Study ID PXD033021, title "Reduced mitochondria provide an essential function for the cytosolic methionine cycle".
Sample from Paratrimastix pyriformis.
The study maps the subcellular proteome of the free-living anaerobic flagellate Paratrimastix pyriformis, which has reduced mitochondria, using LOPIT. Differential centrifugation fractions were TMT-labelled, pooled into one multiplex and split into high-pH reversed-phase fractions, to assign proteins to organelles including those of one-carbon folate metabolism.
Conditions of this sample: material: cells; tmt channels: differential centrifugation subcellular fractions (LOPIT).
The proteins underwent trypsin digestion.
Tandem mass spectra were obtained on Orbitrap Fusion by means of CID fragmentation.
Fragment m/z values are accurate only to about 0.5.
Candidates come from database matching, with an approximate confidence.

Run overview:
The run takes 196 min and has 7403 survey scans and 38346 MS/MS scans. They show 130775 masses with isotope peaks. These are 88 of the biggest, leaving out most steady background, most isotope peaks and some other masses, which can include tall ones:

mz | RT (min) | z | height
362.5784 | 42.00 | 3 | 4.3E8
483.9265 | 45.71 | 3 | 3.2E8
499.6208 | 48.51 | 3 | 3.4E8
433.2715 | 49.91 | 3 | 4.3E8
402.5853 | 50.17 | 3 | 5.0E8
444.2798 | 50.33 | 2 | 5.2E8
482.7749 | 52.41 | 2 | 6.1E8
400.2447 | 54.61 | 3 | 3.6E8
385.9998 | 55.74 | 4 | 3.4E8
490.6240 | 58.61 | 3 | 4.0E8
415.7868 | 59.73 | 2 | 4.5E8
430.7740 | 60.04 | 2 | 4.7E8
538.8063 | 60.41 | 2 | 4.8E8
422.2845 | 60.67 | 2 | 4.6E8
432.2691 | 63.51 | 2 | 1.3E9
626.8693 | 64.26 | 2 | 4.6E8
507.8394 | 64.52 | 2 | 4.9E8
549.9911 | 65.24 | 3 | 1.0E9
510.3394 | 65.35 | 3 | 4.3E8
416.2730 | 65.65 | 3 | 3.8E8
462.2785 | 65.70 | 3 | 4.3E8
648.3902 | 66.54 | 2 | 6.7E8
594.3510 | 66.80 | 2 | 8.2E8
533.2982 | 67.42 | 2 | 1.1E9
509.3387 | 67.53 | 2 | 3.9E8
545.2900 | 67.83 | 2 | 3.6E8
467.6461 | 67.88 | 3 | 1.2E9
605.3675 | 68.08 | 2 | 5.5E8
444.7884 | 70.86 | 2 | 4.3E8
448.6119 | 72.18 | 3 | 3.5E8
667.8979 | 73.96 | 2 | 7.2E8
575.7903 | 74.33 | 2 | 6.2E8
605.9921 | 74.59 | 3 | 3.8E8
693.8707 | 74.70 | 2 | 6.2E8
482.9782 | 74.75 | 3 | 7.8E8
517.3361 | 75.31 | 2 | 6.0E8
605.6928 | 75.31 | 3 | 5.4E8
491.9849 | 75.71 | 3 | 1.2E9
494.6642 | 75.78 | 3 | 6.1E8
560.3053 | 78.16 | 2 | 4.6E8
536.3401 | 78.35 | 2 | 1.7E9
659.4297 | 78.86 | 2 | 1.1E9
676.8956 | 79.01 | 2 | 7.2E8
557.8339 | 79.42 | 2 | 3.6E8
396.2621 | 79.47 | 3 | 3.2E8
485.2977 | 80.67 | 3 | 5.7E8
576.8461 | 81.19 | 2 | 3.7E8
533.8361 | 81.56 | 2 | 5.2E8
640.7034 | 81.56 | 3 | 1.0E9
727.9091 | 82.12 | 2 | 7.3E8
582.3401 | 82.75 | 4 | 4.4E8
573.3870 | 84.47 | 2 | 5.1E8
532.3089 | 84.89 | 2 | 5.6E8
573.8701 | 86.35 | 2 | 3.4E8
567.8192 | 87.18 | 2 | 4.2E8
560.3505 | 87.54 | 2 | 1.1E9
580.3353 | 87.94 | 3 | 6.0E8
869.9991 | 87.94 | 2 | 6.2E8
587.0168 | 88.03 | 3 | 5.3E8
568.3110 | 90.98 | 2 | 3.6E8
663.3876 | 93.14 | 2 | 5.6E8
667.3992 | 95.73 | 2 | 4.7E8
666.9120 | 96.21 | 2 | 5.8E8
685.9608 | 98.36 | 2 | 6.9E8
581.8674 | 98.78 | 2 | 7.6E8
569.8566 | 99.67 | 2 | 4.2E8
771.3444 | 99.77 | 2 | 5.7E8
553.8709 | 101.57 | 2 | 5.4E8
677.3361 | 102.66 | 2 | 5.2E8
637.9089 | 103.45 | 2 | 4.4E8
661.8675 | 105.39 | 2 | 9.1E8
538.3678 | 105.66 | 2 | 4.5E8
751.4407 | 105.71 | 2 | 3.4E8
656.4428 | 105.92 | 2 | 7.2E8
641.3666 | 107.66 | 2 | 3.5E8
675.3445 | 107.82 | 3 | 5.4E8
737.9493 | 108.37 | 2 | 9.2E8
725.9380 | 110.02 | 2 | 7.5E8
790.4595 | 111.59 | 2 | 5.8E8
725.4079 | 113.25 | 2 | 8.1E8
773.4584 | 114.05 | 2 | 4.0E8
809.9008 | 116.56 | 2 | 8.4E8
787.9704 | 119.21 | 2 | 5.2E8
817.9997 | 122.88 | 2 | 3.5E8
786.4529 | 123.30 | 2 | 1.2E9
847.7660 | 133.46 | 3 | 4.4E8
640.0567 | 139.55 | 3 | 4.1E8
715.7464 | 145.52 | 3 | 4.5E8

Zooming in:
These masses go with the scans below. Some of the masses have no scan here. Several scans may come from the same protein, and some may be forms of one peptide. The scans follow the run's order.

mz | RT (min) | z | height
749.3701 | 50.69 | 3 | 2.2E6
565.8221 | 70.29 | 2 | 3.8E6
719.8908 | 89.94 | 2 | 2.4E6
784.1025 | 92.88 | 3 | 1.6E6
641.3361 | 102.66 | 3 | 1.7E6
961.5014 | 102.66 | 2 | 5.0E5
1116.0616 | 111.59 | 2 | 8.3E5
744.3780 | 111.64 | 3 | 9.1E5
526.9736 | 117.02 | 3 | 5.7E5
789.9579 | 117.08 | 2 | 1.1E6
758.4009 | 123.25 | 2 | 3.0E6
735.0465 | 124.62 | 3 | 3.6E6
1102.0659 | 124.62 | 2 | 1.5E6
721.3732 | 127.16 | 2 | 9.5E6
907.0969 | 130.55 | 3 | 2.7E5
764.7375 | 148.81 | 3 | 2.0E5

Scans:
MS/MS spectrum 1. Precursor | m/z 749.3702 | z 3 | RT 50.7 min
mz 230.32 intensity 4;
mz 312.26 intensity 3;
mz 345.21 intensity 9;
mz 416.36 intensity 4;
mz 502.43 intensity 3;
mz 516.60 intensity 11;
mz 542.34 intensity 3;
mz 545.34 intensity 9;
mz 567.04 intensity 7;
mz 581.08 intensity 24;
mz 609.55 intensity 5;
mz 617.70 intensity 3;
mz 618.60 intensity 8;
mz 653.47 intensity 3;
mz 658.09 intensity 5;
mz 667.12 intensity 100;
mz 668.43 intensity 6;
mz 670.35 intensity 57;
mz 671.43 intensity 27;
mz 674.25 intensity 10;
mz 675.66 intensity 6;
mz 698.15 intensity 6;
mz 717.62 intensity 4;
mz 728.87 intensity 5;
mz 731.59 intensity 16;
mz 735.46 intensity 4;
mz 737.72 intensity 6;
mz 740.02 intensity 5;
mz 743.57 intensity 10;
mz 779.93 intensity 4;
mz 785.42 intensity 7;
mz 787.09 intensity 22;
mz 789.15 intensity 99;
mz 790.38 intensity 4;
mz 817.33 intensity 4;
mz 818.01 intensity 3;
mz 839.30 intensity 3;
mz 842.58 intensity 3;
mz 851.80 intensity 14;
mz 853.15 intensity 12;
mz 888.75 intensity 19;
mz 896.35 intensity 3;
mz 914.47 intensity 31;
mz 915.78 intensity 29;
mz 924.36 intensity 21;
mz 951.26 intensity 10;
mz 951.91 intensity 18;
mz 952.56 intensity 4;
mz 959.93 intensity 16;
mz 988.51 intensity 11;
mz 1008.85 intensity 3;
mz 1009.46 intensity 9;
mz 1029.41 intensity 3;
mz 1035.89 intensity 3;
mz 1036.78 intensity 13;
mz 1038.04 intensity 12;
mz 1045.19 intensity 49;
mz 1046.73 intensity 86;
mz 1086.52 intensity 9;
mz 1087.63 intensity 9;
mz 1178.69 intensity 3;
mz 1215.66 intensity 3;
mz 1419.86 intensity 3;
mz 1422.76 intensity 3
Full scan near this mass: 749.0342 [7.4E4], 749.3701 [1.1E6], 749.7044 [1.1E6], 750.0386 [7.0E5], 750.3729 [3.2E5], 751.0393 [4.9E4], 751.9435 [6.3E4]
Fragment assignments:
- 542.34: y6
- 670.35: y8
- 785.42: y9
- 914.47: y10
- 1029.41: y11
- 1086.52: y12
- 1215.66: y13
- 787.09: y14(2+)
- 851.80: y15(2+)
- 915.78: y16(2+)
- 951.91: y17(2+)
- 345.21: b1
- 416.36: b2
- 545.34: b3
- 674.25: b4
- 516.60: b5(2+)
- 581.08: b6(2+)
- 609.55: b7(2+)
- 667.12: b8(2+)
- 731.59: b9(2+)
- 789.15: b10(2+)
- 817.33: b11(2+)
- 853.15: b12(2+)
- 888.75: b13(2+)
- 924.36: b14(2+)
- 959.93: b15(2+)
- 1036.78: b17(2+)
- 842.58: y15-H2O(2+)
- 779.93: b10-H2O(2+)
- 743.57: p-H2O(3+)
- 671.43: y8 M+1
Match: (+229.16)-DAEEK(+229.16)EGDEDGAAAAGPR
Reliability: 99%
Lower-ranked matches: none found

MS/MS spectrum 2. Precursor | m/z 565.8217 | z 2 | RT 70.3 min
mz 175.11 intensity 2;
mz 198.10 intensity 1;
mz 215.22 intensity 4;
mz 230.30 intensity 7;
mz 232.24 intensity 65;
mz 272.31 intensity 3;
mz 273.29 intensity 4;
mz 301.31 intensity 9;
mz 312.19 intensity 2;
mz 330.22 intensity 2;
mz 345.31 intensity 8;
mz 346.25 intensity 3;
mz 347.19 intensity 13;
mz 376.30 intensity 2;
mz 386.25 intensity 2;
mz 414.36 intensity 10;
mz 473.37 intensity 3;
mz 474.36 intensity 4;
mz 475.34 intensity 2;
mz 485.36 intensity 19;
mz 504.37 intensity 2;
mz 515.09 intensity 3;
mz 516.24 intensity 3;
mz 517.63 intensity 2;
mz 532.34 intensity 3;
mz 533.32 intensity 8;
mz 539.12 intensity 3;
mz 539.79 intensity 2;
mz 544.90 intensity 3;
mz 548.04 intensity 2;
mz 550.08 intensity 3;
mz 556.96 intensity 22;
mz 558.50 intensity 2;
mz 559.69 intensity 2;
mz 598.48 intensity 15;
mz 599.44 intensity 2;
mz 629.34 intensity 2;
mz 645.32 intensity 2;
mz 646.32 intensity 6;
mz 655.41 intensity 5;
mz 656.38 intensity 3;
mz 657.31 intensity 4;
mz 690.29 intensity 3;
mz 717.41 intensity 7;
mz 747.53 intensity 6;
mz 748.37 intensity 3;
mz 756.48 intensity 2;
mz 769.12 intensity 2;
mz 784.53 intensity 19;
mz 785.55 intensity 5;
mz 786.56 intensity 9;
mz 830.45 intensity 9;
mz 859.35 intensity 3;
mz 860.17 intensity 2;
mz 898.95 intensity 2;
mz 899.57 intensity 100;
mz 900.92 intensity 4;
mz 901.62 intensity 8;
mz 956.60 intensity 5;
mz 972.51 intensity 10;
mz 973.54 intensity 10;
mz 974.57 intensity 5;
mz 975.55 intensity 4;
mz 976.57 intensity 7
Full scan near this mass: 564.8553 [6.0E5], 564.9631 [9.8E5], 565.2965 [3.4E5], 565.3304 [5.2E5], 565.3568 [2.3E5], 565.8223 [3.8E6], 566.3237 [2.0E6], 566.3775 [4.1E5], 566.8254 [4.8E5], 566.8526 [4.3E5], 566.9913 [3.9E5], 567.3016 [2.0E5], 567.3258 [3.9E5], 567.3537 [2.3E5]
Fragment assignments:
- 232.24: y2
- 347.19: y3
- 533.32: y5
- 646.32: y6
- 717.41: y7
- 830.45: y8
- 301.31: b1
- 414.36: b2
- 485.36: b3
- 598.48: b4
- 655.41: b5
- 784.53: b6
- 899.57: b7
- 956.60: b8
- 215.22: y2-NH3
- 330.22: y3-NH3
- 516.24: y5-NH3
- 273.29: a1
- 556.96: p-H2O(2+)
- 599.44: b4 M+1
- 656.38: b5 M+1
- 785.55: b6 M+1
Match: (+229.16)-ALALGEDGR
Reliability: 99%
Lower-ranked matches: none found

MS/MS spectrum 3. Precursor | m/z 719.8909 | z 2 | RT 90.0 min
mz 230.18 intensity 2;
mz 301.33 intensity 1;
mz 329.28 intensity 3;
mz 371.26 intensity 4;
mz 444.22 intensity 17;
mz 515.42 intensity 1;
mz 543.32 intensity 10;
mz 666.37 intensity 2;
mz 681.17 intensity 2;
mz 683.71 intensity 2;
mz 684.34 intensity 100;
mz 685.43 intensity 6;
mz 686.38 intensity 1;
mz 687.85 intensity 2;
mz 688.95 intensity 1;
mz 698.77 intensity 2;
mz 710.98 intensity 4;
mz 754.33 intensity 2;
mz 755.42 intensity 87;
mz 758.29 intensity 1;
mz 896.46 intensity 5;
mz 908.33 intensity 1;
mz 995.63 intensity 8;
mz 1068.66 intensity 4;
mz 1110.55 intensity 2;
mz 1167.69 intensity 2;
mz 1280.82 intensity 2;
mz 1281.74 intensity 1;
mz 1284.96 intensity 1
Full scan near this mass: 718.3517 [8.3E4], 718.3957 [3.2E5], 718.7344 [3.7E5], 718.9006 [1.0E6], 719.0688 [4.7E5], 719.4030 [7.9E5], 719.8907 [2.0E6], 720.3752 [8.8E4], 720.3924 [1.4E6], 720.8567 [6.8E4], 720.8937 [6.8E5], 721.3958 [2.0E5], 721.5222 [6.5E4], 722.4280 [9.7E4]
Fragment assignments:
- 371.26: y3
- 684.34: y6
- 896.46: y8
- 995.63: y9
- 1110.55: y10
- 329.28: b1
- 444.22: b2
- 543.32: b3
- 755.42: b5
- 1068.66: b8
- 1167.69: b9
- 666.37: y6-H2O
- 710.98: p-H2O(2+)
- 685.43: y6 M+1
Match: (+229.16)-VDVPDPSEVPR
Reliability: 99%
Lower-ranked matches: none found

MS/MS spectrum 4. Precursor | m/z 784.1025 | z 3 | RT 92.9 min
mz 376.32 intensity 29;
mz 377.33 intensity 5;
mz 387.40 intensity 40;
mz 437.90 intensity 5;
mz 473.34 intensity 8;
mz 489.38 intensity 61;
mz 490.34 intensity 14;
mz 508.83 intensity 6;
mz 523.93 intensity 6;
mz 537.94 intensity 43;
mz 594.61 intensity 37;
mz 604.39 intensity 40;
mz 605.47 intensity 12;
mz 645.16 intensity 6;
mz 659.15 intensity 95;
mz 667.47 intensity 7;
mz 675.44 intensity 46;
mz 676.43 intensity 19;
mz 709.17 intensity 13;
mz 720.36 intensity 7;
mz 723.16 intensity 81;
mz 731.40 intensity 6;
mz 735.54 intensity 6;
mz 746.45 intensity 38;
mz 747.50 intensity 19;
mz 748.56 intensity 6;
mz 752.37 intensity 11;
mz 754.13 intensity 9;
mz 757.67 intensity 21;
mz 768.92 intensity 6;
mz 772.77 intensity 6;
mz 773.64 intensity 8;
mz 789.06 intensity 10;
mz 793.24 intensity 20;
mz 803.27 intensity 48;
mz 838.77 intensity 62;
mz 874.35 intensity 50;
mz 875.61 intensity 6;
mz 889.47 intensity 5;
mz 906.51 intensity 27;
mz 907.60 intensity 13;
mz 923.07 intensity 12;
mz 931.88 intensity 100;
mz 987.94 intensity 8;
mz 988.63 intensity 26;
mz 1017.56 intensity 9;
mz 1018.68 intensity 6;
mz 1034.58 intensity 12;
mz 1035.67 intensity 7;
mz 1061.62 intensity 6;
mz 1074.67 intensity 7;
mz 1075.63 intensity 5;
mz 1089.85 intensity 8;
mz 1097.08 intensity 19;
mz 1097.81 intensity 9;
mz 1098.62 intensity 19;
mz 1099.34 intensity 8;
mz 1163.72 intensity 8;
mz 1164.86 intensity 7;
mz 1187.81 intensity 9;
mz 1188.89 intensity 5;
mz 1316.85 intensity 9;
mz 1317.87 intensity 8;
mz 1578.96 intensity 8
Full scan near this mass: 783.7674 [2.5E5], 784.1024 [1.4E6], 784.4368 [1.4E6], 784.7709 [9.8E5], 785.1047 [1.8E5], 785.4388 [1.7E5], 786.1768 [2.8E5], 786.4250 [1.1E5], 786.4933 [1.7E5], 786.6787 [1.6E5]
Fragment assignments:
- 376.32: y1
- 489.38: y2
- 604.39: y3
- 675.44: y4
- 746.45: y5
- 906.51: y6
- 1034.58: y7
- 1163.72: y8
- 773.64: b3
- 387.40: b3(2+)
- 437.90: b4(2+)
- 473.34: b5(2+)
- 1074.67: b6
- 537.94: b6(2+)
- 1187.81: b7
- 594.61: b7(2+)
- 1316.85: b8
- 659.15: b8(2+)
- 723.16: b9(2+)
- 803.27: b10(2+)
- 838.77: b11(2+)
- 874.35: b12(2+)
- 931.88: b13(2+)
- 987.94: b14(2+)
- 889.47: y6-NH3
- 1017.56: y7-NH3
- 508.83: y7-H2O(2+)
- 377.33: y1 M+1
- 490.34: y2 M+1
- 605.47: y3 M+1
- 676.43: y4 M+1
- 747.50: y5 M+1
- 907.60: y6 M+1
- 1018.68: y7-NH3 M+1
- 1035.67: y7 M+1
- 1075.63: b6 M+1
- 1164.86: y8 M+1
- 1188.89: b7 M+1
- 1317.87: b8 M+1
Match: (+229.16)-AK(+229.16)DTAELEQC(+57.02)AADLK(+229.16)
Reliability: 99%
Lower-ranked matches: none found

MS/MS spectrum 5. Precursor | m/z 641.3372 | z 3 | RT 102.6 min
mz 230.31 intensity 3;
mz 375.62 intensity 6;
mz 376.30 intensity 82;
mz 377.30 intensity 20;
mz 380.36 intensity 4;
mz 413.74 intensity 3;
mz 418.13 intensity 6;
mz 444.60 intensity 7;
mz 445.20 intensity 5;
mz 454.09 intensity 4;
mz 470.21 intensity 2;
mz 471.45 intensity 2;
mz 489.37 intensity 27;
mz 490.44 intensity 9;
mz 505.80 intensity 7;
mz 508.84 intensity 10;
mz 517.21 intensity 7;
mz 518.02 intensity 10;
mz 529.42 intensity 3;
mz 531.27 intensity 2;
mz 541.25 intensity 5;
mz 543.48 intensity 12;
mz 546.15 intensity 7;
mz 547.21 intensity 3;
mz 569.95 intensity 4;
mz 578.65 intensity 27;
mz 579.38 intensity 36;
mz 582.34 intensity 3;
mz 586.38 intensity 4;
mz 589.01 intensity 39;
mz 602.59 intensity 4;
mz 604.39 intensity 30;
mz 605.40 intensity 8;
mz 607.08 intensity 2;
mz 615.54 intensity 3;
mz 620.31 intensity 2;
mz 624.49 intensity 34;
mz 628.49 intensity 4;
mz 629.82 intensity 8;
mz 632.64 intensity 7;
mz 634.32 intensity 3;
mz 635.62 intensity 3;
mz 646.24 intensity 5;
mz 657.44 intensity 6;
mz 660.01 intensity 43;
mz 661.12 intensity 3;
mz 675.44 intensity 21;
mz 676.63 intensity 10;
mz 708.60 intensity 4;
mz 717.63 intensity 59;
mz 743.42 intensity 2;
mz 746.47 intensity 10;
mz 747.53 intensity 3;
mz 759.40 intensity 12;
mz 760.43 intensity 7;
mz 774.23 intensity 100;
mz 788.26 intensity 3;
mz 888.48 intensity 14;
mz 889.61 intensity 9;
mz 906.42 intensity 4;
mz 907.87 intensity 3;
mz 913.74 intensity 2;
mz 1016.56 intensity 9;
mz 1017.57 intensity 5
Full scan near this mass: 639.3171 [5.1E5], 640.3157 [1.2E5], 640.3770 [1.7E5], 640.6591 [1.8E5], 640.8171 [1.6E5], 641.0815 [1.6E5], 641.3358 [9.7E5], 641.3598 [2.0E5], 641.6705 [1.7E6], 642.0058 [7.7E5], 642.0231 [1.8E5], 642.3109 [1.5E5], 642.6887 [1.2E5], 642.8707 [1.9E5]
Compared with scan 4, this peptide measures about 428.30 Da lighter. Shared peaks include scan 4's y1, y2, y3, y4, y5 and y6. Shifted by that mass, divided by the ion's charge: that scan's b6 to 646.24 (b4 here), b7 to 759.40 (b5 here), b8 to 888.48 (b6 here), b10(2+) to 589.01 (b8(2+) here), b11(2+) to 624.49 (b9(2+) here).
Fragment assignments:
- 376.30: y1
- 489.37: y2
- 604.39: y3
- 675.44: y4
- 746.47: y5
- 906.42: y6
- 518.02: y7(2+)
- 582.34: y8(2+)
- 517.21: b3
- 646.24: b4
- 759.40: b5
- 888.48: b6
- 1016.56: b7
- 589.01: b8(2+)
- 624.49: b9(2+)
- 660.01: b10(2+)
- 717.63: b11(2+)
- 774.23: b12(2+)
- 586.38: y3-H2O
- 657.44: y4-H2O
- 508.84: b7(2+) or y7-H2O(2+)
- 377.30: y1 M+1
- 490.44: y2 M+1
- 605.40: y3 M+1
- 676.63: y4 M+1
- 747.53: y5 M+1
- 760.43: b5 M+1
- 889.61: b6 M+1
Match: (+229.16)-DTAELEQC(+57.02)AADLK(+229.16)
Reliability: 99%
Lower-ranked matches: none found

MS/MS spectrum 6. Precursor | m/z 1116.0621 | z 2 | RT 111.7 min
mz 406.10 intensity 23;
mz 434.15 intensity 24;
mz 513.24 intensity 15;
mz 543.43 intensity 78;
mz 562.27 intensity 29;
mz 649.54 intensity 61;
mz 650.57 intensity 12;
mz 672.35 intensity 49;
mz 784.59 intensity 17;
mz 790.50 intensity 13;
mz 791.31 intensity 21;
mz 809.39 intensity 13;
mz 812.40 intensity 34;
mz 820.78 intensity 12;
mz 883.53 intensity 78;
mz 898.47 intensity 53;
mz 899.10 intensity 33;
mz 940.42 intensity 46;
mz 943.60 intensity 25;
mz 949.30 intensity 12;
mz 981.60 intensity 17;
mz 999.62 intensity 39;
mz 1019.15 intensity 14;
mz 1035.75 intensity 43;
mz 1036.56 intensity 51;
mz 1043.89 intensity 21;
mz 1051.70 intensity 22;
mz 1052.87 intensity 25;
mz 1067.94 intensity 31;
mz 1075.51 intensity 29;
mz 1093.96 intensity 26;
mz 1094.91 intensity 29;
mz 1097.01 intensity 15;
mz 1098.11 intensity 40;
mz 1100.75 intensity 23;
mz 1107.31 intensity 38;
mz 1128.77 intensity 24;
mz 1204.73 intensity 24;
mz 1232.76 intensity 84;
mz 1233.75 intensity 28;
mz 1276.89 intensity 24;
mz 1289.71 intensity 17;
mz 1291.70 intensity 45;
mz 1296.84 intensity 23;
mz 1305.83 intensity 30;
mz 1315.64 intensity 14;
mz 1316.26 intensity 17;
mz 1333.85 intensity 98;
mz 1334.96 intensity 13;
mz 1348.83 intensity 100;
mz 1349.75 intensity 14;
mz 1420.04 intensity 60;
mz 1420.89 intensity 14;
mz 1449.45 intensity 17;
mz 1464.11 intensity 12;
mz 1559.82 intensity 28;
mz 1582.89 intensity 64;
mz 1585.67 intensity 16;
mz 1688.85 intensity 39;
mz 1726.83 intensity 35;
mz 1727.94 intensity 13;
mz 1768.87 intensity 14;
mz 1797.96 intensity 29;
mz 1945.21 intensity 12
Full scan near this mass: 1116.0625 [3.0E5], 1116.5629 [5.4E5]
Fragment assignments:
- 543.43: y5
- 672.35: y6
- 898.47: y8
- 999.62: y9
- 1128.77: y10
- 1291.70: y11
- 1348.83: y12
- 1420.04: y13
- 1582.89: y14
- 1726.83: y16
- 1797.96: y17
- 1945.21: y18
- 434.15: b2
- 562.27: b4
- 649.54: b5
- 812.40: b6
- 883.53: b7
- 940.42: b8
- 1232.76: b10
- 1333.85: b11
- 1559.82: b13
- 1688.85: b14
- 981.60: y9-H2O
- 1315.64: b11-H2O
- 1204.73: a10
- 784.59: a6 or y7-NH3
- 1107.31: p-H2O(2+)
- 650.57: b5 M+1
- 1233.75: b10 M+1
- 1334.96: b11 M+1
- 1349.75: y12 M+1
- 1420.89: y13 M+1
Match: (+229.16)-GFAGSYAGYETPEEGVVLR
Reliability: 99%
Lower-ranked matches: none found

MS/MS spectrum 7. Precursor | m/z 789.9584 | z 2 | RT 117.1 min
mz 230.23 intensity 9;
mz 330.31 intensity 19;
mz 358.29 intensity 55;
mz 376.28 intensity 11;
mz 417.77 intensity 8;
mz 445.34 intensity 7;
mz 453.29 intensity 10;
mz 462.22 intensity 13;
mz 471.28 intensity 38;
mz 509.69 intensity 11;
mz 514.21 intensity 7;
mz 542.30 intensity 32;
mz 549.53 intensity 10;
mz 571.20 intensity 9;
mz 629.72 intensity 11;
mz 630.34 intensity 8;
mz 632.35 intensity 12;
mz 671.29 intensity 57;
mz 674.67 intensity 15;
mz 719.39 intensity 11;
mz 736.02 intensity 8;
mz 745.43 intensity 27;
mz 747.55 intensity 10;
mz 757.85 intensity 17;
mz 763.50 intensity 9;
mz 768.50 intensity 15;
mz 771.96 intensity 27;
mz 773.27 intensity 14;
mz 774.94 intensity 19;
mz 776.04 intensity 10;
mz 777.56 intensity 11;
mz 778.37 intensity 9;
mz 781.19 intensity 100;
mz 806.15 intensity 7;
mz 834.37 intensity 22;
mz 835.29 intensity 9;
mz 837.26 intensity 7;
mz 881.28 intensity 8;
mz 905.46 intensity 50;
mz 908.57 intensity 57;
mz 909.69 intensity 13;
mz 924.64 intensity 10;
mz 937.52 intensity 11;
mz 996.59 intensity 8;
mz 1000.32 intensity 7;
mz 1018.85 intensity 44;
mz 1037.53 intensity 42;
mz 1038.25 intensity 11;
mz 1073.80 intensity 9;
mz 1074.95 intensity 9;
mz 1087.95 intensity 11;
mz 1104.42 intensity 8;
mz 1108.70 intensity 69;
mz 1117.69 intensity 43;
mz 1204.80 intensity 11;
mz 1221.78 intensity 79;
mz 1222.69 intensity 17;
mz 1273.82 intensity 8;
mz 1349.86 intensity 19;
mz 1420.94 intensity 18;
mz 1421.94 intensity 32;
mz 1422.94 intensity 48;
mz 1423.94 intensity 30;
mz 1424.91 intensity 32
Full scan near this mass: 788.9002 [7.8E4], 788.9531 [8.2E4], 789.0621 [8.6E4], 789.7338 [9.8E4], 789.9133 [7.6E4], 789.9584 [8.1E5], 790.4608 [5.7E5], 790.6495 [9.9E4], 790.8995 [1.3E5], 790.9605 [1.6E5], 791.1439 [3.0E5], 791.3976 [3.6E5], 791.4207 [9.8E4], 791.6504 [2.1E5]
Fragment assignments:
- 462.22: y4
- 745.43: y7
- 908.57: y8
- 1037.53: y9
- 1108.70: y10
- 1221.78: y11
- 358.29: b1
- 471.28: b2
- 542.30: b3
- 671.29: b4
- 834.37: b5
- 905.46: b6
- 1117.69: b8
- 1204.80: b9
- 445.34: y4-NH3
- 453.29: b2-H2O
- 1000.32: b7-H2O
- 1273.82: b10-H2O
- 330.31: a1
- 514.21: a3
- 781.19: p-H2O(2+)
- 835.29: b5 M+1
- 909.69: y8 M+1
- 1222.69: y11 M+1
Match: (+229.16)-QLAEYALVSSLR
Reliability: 99%
Lower-ranked matches: none found

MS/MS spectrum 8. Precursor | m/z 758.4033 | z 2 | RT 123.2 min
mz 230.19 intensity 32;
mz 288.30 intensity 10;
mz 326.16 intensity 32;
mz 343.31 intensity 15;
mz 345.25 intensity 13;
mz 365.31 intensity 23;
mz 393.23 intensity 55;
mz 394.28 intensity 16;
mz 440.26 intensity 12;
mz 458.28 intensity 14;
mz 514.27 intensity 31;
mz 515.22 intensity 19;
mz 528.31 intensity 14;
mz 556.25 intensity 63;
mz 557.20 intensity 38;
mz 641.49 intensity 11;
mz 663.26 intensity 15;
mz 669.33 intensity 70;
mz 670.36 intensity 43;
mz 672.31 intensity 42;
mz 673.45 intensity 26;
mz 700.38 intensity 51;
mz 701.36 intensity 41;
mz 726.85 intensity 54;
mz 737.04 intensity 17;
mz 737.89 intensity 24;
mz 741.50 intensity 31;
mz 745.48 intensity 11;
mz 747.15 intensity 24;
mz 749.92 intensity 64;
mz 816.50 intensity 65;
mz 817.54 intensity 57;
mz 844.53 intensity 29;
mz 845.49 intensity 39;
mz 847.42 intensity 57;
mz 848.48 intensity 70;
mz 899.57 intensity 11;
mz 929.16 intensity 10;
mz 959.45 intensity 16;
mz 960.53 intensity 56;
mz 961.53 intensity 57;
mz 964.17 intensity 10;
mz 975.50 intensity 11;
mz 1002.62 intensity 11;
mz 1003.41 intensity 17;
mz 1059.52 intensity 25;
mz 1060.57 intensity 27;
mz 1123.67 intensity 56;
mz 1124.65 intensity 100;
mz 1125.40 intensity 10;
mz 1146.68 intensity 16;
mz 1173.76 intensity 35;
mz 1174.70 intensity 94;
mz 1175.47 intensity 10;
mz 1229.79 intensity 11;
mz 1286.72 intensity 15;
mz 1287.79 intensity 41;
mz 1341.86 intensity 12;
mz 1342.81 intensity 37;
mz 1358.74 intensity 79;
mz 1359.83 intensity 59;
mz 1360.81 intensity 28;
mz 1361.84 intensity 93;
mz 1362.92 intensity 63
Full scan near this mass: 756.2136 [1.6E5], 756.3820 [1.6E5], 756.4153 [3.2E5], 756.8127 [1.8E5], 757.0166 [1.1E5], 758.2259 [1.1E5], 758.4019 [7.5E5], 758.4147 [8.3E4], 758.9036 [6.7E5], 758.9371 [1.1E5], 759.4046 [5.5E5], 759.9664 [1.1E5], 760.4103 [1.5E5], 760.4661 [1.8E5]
Fragment assignments:
- 343.31: y3
- 514.27: y5
- 700.38: y6
- 847.42: y7
- 960.53: y8
- 1123.67: y9
- 393.23: b1
- 556.25: b2
- 669.33: b3
- 816.50: b4
- 1002.62: b5
- 1059.52: b6
- 440.26: y4-NH3
- 365.31: a1
- 528.31: a2
- 641.49: a3
- 394.28: b1 M+1
Match: (+229.16)-YYLFWGNPAR
Reliability: 99%
Lower-ranked matches: none found

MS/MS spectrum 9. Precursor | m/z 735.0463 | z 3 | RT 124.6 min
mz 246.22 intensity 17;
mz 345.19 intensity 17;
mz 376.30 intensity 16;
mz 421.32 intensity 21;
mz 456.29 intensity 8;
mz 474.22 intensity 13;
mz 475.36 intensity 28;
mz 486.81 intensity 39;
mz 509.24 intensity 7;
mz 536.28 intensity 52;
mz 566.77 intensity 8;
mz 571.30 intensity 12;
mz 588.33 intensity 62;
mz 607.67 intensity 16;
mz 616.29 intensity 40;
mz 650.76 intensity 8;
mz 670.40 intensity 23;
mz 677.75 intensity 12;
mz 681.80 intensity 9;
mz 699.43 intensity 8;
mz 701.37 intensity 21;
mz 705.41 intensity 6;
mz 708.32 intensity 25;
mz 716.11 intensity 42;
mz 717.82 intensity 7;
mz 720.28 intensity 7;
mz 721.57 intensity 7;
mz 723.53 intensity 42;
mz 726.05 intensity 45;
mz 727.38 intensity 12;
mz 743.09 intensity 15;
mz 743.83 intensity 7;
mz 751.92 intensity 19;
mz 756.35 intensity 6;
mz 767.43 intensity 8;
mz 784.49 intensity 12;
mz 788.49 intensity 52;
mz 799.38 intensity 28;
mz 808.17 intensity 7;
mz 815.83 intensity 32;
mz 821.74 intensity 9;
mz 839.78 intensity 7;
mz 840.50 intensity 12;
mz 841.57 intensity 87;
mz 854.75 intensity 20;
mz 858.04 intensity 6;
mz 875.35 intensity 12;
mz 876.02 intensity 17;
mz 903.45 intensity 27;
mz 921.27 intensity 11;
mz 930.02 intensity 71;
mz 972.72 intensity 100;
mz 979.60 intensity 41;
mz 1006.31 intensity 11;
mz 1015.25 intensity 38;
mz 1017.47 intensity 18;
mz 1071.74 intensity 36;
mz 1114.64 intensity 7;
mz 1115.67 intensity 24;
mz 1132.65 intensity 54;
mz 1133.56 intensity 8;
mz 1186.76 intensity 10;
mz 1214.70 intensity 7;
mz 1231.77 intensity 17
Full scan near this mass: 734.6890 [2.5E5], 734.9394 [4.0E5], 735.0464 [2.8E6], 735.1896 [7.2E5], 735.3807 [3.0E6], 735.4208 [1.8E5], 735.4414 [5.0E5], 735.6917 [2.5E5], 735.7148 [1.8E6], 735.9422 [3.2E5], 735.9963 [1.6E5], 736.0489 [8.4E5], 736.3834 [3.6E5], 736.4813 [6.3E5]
Fragment assignments:
- 246.22: y2
- 345.19: y3
- 474.22: y4
- 588.33: y5
- 701.37: y6
- 788.49: y7
- 903.45: y8
- 1017.47: y9
- 509.24: y9(2+)
- 1132.65: y10
- 566.77: y10(2+)
- 1231.77: y11
- 616.29: y11(2+)
- 681.80: y12(2+)
- 767.43: y15(2+)
- 670.40: b4
- 727.38: b5
- 784.49: b6
- 841.57: b7
- 972.72: b8
- 1071.74: b9
- 536.28: b9(2+)
- 1186.76: b10
- 650.76: b11(2+)
- 708.32: b12(2+)
- 751.92: b13(2+)
- 930.02: b16(2+)
- 979.60: b17(2+)
- 1015.25: b18(2+)
- 1114.64: y10-H2O
- 1214.70: y11-NH3
- 808.17: y16-H2O(2+)
- 743.09: b13-H2O(2+)
- 799.38: b14-H2O(2+)
- 921.27: b16-H2O(2+)
- 1006.31: b18-H2O(2+)
- 571.30: b3 or y5-NH3
- 699.43: b12-H2O(2+) or a5
- 1133.56: y10 M+1
Match: (+229.16)-ILDVGGGMVDNDSINEVAR
Reliability: 99%
Lower-ranked matches: none found

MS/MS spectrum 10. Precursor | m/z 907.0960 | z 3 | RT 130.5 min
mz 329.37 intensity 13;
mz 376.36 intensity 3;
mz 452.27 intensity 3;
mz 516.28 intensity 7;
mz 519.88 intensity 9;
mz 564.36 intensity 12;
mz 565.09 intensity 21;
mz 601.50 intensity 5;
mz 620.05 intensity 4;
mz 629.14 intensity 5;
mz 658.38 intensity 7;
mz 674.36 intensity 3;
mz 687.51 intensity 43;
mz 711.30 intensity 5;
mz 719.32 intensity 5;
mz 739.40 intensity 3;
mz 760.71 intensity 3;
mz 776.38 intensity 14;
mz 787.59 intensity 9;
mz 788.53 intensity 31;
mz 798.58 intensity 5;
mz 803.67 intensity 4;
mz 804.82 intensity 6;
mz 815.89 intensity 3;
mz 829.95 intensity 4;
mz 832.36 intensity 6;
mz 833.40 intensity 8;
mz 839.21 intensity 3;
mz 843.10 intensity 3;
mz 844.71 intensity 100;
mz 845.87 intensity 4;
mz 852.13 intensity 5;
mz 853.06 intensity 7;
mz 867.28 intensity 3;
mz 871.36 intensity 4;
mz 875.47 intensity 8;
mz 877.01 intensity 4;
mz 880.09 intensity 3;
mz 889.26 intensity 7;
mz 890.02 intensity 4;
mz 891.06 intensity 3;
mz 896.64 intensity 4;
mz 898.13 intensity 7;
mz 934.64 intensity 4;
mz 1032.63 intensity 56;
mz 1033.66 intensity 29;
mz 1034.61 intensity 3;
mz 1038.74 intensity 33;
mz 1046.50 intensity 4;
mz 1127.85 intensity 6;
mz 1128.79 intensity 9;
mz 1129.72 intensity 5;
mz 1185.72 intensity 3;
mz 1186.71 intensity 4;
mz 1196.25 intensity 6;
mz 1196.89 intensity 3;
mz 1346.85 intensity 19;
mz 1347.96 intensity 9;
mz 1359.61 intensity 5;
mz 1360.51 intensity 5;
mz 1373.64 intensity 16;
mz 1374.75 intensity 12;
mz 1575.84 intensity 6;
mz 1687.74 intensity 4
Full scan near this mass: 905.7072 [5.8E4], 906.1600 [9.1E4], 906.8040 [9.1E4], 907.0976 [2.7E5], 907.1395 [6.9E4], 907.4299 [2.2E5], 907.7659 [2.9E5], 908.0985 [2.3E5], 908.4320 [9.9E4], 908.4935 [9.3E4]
Fragment assignments:
- 329.37: y3
- 1373.64: y12
- 687.51: y12(2+)
- 1687.74: y15
- 844.71: y15(2+)
- 719.32: b5
- 832.36: b6
- 1032.63: b8
- 1186.71: b10
- 1346.85: b11
- 1196.25: b20(2+)
- 1046.50: y9-H2O
- 1033.66: b8 M+1
- 1347.96: b11 M+1
- 1374.75: y12 M+1
Match: (+229.16)-GFADVLAEPGC(+57.02)PPDLVC(+57.02)M(+15.99)SEPGR
Reliability: 90%
Lower-ranked matches: none found

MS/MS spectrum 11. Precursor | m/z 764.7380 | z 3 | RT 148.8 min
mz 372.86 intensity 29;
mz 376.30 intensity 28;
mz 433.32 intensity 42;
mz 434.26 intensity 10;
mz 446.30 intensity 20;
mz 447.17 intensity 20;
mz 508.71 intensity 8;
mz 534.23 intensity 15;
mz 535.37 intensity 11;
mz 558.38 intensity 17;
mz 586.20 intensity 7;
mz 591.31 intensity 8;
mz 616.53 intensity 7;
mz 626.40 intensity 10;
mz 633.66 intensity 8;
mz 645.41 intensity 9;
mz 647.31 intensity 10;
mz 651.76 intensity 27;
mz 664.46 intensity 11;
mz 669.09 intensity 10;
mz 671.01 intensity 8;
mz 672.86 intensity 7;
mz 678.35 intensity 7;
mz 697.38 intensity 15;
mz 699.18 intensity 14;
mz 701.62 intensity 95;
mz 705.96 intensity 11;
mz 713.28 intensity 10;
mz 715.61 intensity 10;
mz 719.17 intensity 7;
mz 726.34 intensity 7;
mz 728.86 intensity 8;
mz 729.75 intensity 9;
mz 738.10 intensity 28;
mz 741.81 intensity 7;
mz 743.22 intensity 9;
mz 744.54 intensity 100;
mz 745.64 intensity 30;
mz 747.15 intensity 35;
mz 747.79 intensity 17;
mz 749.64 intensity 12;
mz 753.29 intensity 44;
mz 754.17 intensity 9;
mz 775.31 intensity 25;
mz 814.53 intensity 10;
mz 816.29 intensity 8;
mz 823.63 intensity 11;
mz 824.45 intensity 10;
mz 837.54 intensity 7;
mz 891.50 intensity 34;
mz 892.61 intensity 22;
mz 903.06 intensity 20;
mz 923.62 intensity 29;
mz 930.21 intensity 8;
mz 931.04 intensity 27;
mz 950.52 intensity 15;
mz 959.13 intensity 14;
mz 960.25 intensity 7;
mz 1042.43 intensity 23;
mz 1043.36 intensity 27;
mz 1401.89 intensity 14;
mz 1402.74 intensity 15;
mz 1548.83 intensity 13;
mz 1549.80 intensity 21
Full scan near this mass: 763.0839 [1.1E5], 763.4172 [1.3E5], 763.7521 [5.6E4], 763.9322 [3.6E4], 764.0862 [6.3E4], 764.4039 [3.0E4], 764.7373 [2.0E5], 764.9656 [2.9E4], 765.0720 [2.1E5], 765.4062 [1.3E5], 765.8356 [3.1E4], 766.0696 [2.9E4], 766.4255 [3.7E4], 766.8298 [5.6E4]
Fragment assignments:
- 376.30: y1
- 433.32: y2
- 534.23: y3
- 647.31: y4
- 744.54: y5
- 372.86: y5(2+)
- 891.50: y6
- 446.30: y6(2+)
- 705.96: y10(2+)
- 1042.43: b6
- 651.76: b8(2+)
- 701.62: b9(2+)
- 1548.83: b10
- 775.31: b10(2+)
- 823.63: b11(2+)
- 959.13: b14(2+)
- 726.34: y5-H2O
- 814.53: b11-H2O(2+)
- 434.26: y2 M+1
- 745.64: y5 M+1
- 892.61: y6 M+1
Match: (+229.16)-FFC(+57.02)PTC(+57.02)PYVFPITGK(+229.16)
Reliability: 99%
Lower-ranked matches: none found

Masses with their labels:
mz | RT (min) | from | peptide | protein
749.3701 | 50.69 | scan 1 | (+229.16)-DAEEK(+229.16)EGDEDGAAAAGPR | Bromodomain adjacent to zinc finger domain protein 1A (A0ABQ8UU62)
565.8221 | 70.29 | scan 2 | (+229.16)-ALALGEDGR | Sodium/hydrogen exchanger (A0ABQ8UHV5)
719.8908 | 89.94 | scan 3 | (+229.16)-VDVPDPSEVPR | Sodium/hydrogen exchanger (A0ABQ8UHV5)
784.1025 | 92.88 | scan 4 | (+229.16)-AK(+229.16)DTAELEQC(+57.02)AADLK(+229.16) | Bromodomain adjacent to zinc finger domain protein 1A (A0ABQ8UU62)
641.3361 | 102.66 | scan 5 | (+229.16)-DTAELEQC(+57.02)AADLK(+229.16) | Bromodomain adjacent to zinc finger domain protein 1A (A0ABQ8UU62)
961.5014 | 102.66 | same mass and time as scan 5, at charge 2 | (+229.16)-DTAELEQC(+57.02)AADLK(+229.16) | Bromodomain adjacent to zinc finger domain protein 1A (A0ABQ8UU62)
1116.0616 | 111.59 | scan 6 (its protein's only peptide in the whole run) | (+229.16)-GFAGSYAGYETPEEGVVLR | Uncharacterized protein (A0ABQ8UD93) (rests on one peptide)
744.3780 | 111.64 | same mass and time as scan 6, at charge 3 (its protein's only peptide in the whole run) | (+229.16)-GFAGSYAGYETPEEGVVLR | Uncharacterized protein (A0ABQ8UD93) (rests on one peptide)
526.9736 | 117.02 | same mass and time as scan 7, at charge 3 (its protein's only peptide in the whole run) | (+229.16)-QLAEYALVSSLR | AmmeMemoRadiSam system protein A (A0ABQ8UG85) (rests on one peptide)
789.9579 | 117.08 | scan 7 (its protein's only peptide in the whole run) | (+229.16)-QLAEYALVSSLR | AmmeMemoRadiSam system protein A (A0ABQ8UG85) (rests on one peptide)
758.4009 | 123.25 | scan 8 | (+229.16)-YYLFWGNPAR | Bromodomain adjacent to zinc finger domain protein 1A (A0ABQ8UU62)
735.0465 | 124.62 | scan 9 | (+229.16)-ILDVGGGMVDNDSINEVAR | ornithine decarboxylase (A0ABQ8UNI4)
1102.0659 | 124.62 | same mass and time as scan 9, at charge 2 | (+229.16)-ILDVGGGMVDNDSINEVAR | ornithine decarboxylase (A0ABQ8UNI4)
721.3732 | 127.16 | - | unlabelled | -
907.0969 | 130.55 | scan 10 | (+229.16)-GFADVLAEPGC(+57.02)PPDLVC(+57.02)M(+15.99)SEPGR | ornithine decarboxylase (A0ABQ8UNI4)
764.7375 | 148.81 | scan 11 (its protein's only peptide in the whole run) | (+229.16)-FFC(+57.02)PTC(+57.02)PYVFPITGK(+229.16) | DNA-directed RNA polymerase subunit (A0ABQ8UQ36) (rests on one peptide)

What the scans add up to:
- Scans 1, 4, 5 and 8: 4 peptides of Bromodomain adjacent to zinc finger domain protein 1A (PAPYR_677, A0ABQ8UU62). These scans cover residues 681-698, 1116-1130 and 1254-1263 of its 1480 residues.
- Scans 2 and 3: 2 peptides of Sodium/hydrogen exchanger (PAPYR_5301, A0ABQ8UHV5). These scans cover residues 462-470 and 504-514 of its 1724 residues.
- Scans 9 and 10: 2 peptides of ornithine decarboxylase (PAPYR_4809, A0ABQ8UNI4). These scans cover residues 208-249 of its 384 residues.